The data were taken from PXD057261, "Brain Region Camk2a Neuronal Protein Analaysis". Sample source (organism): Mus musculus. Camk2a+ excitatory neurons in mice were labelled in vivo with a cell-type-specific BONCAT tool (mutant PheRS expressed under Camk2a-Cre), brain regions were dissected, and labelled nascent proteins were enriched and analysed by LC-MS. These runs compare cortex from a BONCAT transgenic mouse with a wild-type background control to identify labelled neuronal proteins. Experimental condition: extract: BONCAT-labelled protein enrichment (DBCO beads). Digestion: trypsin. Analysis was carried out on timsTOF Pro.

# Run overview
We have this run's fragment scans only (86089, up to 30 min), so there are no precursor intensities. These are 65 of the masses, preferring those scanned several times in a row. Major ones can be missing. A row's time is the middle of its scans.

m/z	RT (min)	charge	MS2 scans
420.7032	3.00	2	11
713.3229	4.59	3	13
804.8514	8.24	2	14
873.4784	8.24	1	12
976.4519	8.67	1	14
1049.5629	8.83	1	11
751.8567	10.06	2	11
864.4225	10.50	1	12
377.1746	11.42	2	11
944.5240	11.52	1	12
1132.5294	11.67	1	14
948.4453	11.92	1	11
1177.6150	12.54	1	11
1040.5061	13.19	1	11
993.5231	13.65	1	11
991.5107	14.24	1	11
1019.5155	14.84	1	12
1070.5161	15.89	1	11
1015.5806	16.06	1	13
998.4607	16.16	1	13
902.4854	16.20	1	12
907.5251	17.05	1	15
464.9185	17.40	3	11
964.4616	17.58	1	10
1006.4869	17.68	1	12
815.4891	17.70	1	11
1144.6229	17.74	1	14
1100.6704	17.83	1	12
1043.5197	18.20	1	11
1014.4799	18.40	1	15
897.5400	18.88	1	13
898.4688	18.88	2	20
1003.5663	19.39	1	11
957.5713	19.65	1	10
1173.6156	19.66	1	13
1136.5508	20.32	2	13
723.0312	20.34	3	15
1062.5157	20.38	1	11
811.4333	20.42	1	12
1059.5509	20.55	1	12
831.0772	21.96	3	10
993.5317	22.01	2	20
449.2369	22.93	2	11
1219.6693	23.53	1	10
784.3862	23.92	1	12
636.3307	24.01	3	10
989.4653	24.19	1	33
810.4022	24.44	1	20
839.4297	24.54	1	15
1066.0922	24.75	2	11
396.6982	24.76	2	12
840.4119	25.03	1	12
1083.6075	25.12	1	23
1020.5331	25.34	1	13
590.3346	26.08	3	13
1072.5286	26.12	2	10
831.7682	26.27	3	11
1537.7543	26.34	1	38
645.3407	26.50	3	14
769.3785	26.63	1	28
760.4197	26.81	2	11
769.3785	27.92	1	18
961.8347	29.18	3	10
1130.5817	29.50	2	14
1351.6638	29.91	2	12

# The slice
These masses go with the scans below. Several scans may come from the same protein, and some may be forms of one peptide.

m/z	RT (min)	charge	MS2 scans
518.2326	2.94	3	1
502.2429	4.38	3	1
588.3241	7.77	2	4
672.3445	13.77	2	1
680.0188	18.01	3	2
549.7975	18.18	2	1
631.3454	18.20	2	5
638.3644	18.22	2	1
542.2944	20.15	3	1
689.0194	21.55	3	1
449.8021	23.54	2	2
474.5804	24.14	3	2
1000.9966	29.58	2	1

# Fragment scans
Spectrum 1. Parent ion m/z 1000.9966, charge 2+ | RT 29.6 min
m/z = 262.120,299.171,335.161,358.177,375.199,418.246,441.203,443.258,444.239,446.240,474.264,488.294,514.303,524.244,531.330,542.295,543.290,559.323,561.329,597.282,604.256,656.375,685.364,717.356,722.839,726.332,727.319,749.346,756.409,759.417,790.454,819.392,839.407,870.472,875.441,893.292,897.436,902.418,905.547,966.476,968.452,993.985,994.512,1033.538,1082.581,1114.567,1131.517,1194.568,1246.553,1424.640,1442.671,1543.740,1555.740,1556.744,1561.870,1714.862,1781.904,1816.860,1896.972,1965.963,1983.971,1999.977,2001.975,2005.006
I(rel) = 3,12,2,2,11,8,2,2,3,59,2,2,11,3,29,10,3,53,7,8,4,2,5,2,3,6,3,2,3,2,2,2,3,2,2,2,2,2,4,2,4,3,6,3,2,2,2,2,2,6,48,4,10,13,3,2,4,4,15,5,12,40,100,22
Top hit: AINFLPVDYEIEYVC[Carbamidomethyl]R
P(correct): 0.99
Protein: Gamma-aminobutyric acid type B receptor subunit 1 (Gabbr1, Q9WV18)
Identified fragments:
| m/z | ion |
|---|---|
| 299.171 | b3 |
| 418.246 | a4 |
| 446.240 | b4 |
| 531.330 | a5 |
| 542.295 | b5-NH3 |
| 559.323 | b5 |
| 597.282 | y4 |
| 656.375 | b6 |
| 726.332 | y5 |
| 839.407 | y6 |
| 870.472 | b8 |
| 968.452 | y7 |
| 1033.538 | b9 |
| 1131.517 | y8 |
| 1246.553 | y9 |
| 1424.640 | y11-H2O |
| 1442.671 | y11 |
| 1555.740 | y12 |
| 1556.744 | y12 isotope |
| 1816.860 | y14 |

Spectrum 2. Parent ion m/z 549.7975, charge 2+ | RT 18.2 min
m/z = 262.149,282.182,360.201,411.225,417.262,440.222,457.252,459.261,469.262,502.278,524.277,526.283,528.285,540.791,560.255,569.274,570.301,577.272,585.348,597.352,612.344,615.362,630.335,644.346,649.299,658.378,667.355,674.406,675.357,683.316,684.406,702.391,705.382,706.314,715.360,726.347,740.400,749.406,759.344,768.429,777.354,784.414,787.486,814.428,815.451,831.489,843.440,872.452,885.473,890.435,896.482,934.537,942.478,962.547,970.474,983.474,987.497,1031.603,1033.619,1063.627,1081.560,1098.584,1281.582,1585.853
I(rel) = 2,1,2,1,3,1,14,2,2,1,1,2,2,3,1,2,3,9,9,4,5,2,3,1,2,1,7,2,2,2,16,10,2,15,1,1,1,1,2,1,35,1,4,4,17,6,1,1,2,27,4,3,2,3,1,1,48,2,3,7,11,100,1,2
Top hit: QRFPTFFR
P(correct): 0.90
Protein: Gamma-aminobutyric acid type B receptor subunit 1 (Gabbr1, Q9WV18)
Identified fragments:
| m/z | ion |
|---|---|
| 469.262 | y3 |
| 540.791 | p-H2O++ |
| 570.301 | y4 |
| 630.335 | b5 |
| 667.355 | y5 |
| 814.428 | y6 |
| 1098.584 | p |
Looks chimeric with: IPLAEWESR (2+, m/z 550.79): y2 262.149, y4 577.272, y5 706.314, y6 777.354, y7 890.435

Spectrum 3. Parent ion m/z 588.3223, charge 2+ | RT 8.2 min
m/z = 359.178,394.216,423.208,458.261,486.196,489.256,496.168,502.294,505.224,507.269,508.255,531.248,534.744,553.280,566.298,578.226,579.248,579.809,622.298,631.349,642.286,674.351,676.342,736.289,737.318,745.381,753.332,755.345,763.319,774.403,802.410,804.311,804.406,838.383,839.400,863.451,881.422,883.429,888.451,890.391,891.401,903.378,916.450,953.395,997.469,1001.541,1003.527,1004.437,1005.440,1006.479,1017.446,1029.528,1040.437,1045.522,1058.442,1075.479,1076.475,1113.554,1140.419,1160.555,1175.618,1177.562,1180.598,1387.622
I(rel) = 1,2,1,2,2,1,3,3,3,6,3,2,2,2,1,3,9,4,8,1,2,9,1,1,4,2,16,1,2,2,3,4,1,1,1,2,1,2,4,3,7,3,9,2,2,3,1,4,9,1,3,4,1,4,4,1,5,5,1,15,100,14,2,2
Top hit: RSTTLDAGNIK
P(correct): 0.65
Protein: Pre-mRNA-processing factor 40 homolog A (Prpf40a, Q9R1C7), if the peptide is right
Identified fragments:
| m/z | ion |
|---|---|
| 502.294 | y5 |
| 579.809 | p-NH3++ |
| 674.351 | b6 |
| 745.381 | b7 |
| 802.410 | b8 |
| 888.451 | a9 |
| 916.450 | b9 |
| 1001.541 | y10-H2O |
| 1029.528 | b10 |

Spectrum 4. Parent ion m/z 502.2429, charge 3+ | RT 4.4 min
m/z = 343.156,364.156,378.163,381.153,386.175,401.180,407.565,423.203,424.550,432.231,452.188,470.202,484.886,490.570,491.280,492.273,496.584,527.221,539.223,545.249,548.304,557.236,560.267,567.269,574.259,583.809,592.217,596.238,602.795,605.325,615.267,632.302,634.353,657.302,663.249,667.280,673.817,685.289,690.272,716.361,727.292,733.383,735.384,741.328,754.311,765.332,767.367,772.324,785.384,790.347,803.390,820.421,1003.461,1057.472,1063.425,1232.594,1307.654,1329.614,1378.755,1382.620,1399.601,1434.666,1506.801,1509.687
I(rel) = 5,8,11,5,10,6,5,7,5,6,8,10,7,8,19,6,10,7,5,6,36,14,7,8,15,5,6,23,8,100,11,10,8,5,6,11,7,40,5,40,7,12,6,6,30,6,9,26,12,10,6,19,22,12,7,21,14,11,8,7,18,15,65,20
Top hit: ASSHSSQSQGGGSVTK
P(correct): 0.90
Protein: Prelamin-A/C (Lmna, P48678)
Identified fragments:
| m/z | ion |
|---|---|
| 401.180 | internal QSQG |
| 452.188 | b5-H2O |
| 470.202 | b5 |
| 491.280 | y5 |
| 527.221 | b12-H2O++ |
| 539.223 | b6-H2O |
| 548.304 | y6 |
| 557.236 | b6 |
| 605.325 | y7 |
| 667.280 | b7-H2O |
| 673.817 | y14++ |
| 685.289 | b7 |
| 716.361 | y8-NH3 |
| 733.383 | y8 |
| 754.311 | b8-H2O |
| 772.324 | b8 |
| 803.390 | y9-NH3 |
| 820.421 | y9 |
| 1329.614 | y14-NH3 |

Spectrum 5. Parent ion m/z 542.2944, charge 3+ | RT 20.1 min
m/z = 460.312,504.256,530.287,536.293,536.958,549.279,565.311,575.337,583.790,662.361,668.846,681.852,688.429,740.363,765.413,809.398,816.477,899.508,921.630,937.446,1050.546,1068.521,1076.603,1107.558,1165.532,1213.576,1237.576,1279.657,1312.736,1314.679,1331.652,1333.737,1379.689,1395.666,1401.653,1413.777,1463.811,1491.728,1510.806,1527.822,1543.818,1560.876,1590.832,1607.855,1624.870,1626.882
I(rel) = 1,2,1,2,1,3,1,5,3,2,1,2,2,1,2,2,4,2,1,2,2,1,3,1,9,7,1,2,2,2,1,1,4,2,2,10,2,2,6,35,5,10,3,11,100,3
Top hit: PNTVHLM[Oxidation]QLDITVK
P(correct): 0.99
Protein: NADH dehydrogenase [ubiquinone] 1 alpha subcomplex subunit 6 (Ndufa6, Q9CQZ5)
Identified fragments:
| m/z | ion |
|---|---|
| 460.312 | y4 |
| 530.287 | y9-NH3++ |
| 536.293 | p-H2O+++ |
| 549.279 | b5 |
| 575.337 | y5 |
| 662.361 | b6 |
| 681.852 | b12-NH3++ |
| 688.429 | y6 |
| 809.398 | b7 |
| 816.477 | y7 |
| 937.446 | b8 |
| 1050.546 | b9 |
| 1076.603 | y9 |
| 1312.736 | y11 |
| 1379.689 | b12 |
| 1413.777 | y12 |
| 1510.806 | y13-NH3 |
| 1527.822 | y13 |
| 1624.870 | p |

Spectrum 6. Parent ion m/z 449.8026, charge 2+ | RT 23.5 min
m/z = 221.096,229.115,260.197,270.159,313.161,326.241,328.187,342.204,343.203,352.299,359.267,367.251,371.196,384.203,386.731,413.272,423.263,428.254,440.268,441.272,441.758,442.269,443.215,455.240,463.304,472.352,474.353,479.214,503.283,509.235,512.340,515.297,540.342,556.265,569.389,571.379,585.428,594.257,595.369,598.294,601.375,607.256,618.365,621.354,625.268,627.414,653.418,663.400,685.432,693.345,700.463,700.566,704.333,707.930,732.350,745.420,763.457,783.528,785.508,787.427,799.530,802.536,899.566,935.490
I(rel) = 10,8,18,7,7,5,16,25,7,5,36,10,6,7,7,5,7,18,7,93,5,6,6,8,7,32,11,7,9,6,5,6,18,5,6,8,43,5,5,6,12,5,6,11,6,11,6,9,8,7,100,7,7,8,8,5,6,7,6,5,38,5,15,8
Top hit: VVDLLVIK
P(correct): 0.95
Protein: NADH dehydrogenase [ubiquinone] 1 alpha subcomplex subunit 6 (Ndufa6, Q9CQZ5)
Identified fragments:
| m/z | ion |
|---|---|
| 260.197 | y2 |
| 328.187 | internal VDL |
| 342.204 | internal DLL |
| 359.267 | y3 |
| 441.272 | internal VDLL |
| 472.352 | y4 |
| 540.342 | b5 |
| 585.428 | y5 |
| 700.463 | y6 |
| 799.530 | y7 |

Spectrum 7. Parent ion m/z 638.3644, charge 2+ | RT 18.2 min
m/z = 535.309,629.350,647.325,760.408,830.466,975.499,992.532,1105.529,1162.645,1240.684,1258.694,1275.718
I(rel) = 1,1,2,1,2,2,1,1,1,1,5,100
Top hit: IGLSQLEGFRR
P(correct): 0.90
Protein: Diacylglycerol lipase-alpha (Dagla, Q6WQJ1)
Identified fragments:
| m/z | ion |
|---|---|
| 535.309 | y4 |
| 629.350 | p-H2O++ |
| 647.325 | y5-NH3 |
| 760.408 | y6-NH3 |
| 975.499 | y8-NH3 |
| 992.532 | y8 |
| 1162.645 | y10 |
| 1275.718 | p |

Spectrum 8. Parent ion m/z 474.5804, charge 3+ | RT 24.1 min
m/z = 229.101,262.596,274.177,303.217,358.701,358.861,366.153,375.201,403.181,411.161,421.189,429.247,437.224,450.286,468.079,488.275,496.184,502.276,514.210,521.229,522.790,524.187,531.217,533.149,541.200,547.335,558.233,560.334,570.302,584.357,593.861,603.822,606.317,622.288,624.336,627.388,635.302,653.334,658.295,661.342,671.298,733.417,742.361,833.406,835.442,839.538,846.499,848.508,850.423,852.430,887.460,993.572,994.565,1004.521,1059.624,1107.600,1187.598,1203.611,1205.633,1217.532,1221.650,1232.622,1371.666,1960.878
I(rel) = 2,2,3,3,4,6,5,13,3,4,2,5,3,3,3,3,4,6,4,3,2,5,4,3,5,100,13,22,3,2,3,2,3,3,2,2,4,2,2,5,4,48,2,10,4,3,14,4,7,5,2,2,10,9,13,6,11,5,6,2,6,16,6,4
Top hit: unknown

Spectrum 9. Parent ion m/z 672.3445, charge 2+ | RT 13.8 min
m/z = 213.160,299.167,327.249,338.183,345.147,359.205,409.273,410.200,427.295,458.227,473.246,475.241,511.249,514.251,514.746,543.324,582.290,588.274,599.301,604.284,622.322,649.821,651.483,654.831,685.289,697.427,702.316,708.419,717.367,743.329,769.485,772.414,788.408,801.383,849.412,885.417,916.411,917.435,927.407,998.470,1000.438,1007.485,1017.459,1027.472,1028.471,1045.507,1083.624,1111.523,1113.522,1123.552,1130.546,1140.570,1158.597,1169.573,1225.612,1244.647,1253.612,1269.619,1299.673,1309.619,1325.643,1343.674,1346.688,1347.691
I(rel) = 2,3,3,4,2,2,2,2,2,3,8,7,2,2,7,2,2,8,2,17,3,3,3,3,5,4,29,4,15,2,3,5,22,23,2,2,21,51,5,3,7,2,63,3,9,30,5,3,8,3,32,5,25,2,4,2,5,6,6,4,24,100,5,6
Top hit: GQLQEAIEHYR
P(correct): 0.99
Protein: UDP-N-acetylglucosamine--peptide N-acetylglucosaminyltransferase 110 kDa subunit (Ogt, Q8CGY8)
Identified fragments:
| m/z | ion |
|---|---|
| 299.167 | b3 |
| 338.183 | y2 |
| 410.200 | b4-NH3 |
| 475.241 | y3 |
| 514.251 | y8-H2O++ |
| 514.746 | y8-NH3++ |
| 604.284 | y4 |
| 717.367 | y5 |
| 788.408 | y6 |
| 917.435 | y7 |
| 1028.471 | y8-NH3 |
| 1045.507 | y8 |
| 1140.570 | y9-H2O |
| 1158.597 | y9 |
| 1169.573 | b10 |
| 1269.619 | y10-NH3 |
| 1343.674 | p |
Looks chimeric with: VLITDVNDNSPR (2+, m/z 671.86): b2 213.160, y3 359.205, b4 427.295, y4 473.246, y5 588.274, y6 702.316, y7 801.383, y8 916.411, y9 1017.459, y10 1130.546

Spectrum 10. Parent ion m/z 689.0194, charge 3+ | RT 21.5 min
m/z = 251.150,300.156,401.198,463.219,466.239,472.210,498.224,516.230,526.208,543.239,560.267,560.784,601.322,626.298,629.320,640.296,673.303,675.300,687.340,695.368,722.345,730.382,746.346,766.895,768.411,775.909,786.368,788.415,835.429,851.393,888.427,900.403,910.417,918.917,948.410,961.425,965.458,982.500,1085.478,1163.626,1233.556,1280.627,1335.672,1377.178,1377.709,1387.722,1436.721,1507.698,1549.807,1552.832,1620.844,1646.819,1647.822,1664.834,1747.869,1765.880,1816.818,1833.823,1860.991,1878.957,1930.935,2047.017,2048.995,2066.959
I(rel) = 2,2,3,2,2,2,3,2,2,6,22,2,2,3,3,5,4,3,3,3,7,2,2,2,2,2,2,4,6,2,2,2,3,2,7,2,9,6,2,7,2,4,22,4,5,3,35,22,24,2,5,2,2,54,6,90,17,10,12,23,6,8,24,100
Top hit: DALTDLTGDAERLPVEGHR
P(correct): 0.90
Protein: Diacylglycerol lipase-alpha (Dagla, Q6WQJ1)
Identified fragments:
| m/z | ion |
|---|---|
| 300.156 | b3 |
| 401.198 | b4 |
| 498.224 | b5-H2O |
| 516.230 | b5 |
| 601.322 | a6 |
| 629.320 | b6 |
| 766.895 | y14-NH3++ |
| 1163.626 | y10 |
| 1335.672 | y12 |
| 1436.721 | y13 |
| 1549.807 | y14 |
| 1646.819 | y15-H2O |
| 1647.822 | y15-NH3 |
| 1664.834 | y15 |
| 1747.869 | y16-H2O |
| 1765.880 | y16 |
| 1878.957 | y17 |
Looks chimeric with: HLNEIDLFHC[Carbamidomethyl]IDPNDSK (3+, m/z 689.66): b2 251.150, y5 560.267, b6 722.345, b7 835.429, y8 948.410, b8 982.500, b12 1507.698, y15 1816.818, b15 1833.823

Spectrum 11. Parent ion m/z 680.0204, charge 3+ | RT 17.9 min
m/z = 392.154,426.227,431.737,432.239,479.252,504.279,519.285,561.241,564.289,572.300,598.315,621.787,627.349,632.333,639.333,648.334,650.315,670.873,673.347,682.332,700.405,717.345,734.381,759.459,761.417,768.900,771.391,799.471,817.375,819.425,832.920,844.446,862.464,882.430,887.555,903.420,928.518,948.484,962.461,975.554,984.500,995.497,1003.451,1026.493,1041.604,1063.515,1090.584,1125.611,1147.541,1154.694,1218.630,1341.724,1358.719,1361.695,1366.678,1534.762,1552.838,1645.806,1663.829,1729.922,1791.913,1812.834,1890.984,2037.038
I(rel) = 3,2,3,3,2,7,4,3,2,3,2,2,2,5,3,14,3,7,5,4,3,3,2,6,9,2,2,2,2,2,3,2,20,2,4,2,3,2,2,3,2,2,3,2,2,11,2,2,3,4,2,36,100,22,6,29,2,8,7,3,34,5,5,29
Top hit: FVKEPAFEDITLESERK
P(correct): 0.99
Protein: Pre-mRNA-processing factor 40 homolog A (Prpf40a, Q9R1C7)
Identified fragments:
| m/z | ion |
|---|---|
| 431.737 | y7++ |
| 504.279 | b4 |
| 519.285 | y4 |
| 639.333 | b11++ |
| 648.334 | y5 |
| 761.417 | y6 |
| 819.425 | b7 |
| 844.446 | y7-H2O |
| 862.464 | y7 |
| 948.484 | b8 |
| 975.554 | y8 |
| 1063.515 | b9 |
| 1090.584 | y9 |
| 1366.678 | y11 |
| 1534.762 | y13 |
| 1645.806 | y14-H2O |
| 1663.829 | y14 |
| 1791.913 | y15 |
| 1890.984 | y16 |

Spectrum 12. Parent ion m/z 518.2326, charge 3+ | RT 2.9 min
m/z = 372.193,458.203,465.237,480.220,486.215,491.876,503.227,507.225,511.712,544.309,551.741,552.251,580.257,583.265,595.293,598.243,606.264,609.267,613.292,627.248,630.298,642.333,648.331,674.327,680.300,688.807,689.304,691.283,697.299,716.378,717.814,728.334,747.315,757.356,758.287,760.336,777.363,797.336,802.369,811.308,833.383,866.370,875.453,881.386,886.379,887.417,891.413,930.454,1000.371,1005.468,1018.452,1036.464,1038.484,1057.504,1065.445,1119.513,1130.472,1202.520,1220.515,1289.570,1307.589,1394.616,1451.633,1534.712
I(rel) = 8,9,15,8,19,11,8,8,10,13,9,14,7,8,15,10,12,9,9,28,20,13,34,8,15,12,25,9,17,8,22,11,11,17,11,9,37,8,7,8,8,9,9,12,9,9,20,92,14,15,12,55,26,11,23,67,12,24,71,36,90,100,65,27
Top hit: TGSSTNNNEEEKSR
P(correct): 0.99
Protein: Gamma-aminobutyric acid type B receptor subunit 1 (Gabbr1, Q9WV18)
Identified fragments:
| m/z | ion |
|---|---|
| 503.227 | y8++ |
| 551.741 | y9-NH3++ |
| 648.331 | y5 |
| 688.807 | y12-H2O++ |
| 689.304 | y12-NH3++ |
| 717.814 | y13-NH3++ |
| 760.336 | y6-NH3 |
| 777.363 | y6 |
| 891.413 | y7 |
| 1005.468 | y8 |
| 1119.513 | y9 |
| 1202.520 | y10-H2O |
| 1289.570 | y11-H2O |
| 1307.589 | y11 |
| 1394.616 | y12 |
| 1451.633 | y13 |

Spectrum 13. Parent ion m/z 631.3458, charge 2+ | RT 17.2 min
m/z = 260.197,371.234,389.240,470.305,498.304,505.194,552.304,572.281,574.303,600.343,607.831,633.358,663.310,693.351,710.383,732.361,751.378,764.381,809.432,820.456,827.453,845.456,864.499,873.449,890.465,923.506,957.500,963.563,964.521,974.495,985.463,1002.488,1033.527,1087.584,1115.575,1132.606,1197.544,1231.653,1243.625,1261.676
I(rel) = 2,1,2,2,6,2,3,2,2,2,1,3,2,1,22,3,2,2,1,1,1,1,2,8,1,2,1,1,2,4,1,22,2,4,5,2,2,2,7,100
Top hit: RDILPDYELK
P(correct): 0.99
Protein: Gamma-aminobutyric acid type B receptor subunit 1 (Gabbr1, Q9WV18)
Identified fragments:
| m/z | ion |
|---|---|
| 260.197 | y2 |
| 389.240 | y3 |
| 498.304 | b4 |
| 505.194 | internal PDYE |
| 552.304 | y4 |
| 693.351 | b6-NH3 |
| 710.383 | b6 |
| 764.381 | y6 |
| 845.456 | a7 |
| 873.449 | b7 |
| 974.495 | a8 |
| 985.463 | b8-NH3 |
| 1002.488 | b8 |
| 1087.584 | a9 |
| 1115.575 | b9 |
| 1261.676 | p |

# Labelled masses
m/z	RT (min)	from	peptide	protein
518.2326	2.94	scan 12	TGSSTNNNEEEKSR	Gabbr1
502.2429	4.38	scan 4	ASSHSSQSQGGGSVTK	Lmna
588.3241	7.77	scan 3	RSTTLDAGNIK (uncertain)	Prpf40a, if the peptide is right
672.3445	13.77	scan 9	GQLQEAIEHYR	Ogt
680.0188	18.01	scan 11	FVKEPAFEDITLESERK	Prpf40a
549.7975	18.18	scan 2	QRFPTFFR	Gabbr1
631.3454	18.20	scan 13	RDILPDYELK	Gabbr1
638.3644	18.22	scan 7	IGLSQLEGFRR	Dagla
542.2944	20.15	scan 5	PNTVHLM[Oxidation]QLDITVK	Ndufa6
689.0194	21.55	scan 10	DALTDLTGDAERLPVEGHR	Dagla
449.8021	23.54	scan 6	VVDLLVIK	Ndufa6
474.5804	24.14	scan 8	not assigned	-
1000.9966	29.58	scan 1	AINFLPVDYEIEYVC[Carbamidomethyl]R	Gabbr1

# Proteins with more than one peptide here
- Scans 1, 2, 12 and 13: 4 peptides of Gamma-aminobutyric acid type B receptor subunit 1 (Gabbr1, Q9WV18). These scans cover residues 52-67, 202-211, 277-284 and 875-888 of its 960 residues.
- Scans 5 and 6: 2 peptides of NADH dehydrogenase [ubiquinone] 1 alpha subcomplex subunit 6 (Ndufa6, Q9CQZ5). These scans cover residues 47-60 and 81-88 of its 131 residues.
- Scans 7 and 10: 2 peptides of Diacylglycerol lipase-alpha (Dagla, Q6WQJ1). These scans cover residues 405-423 and 529-539 of its 1044 residues.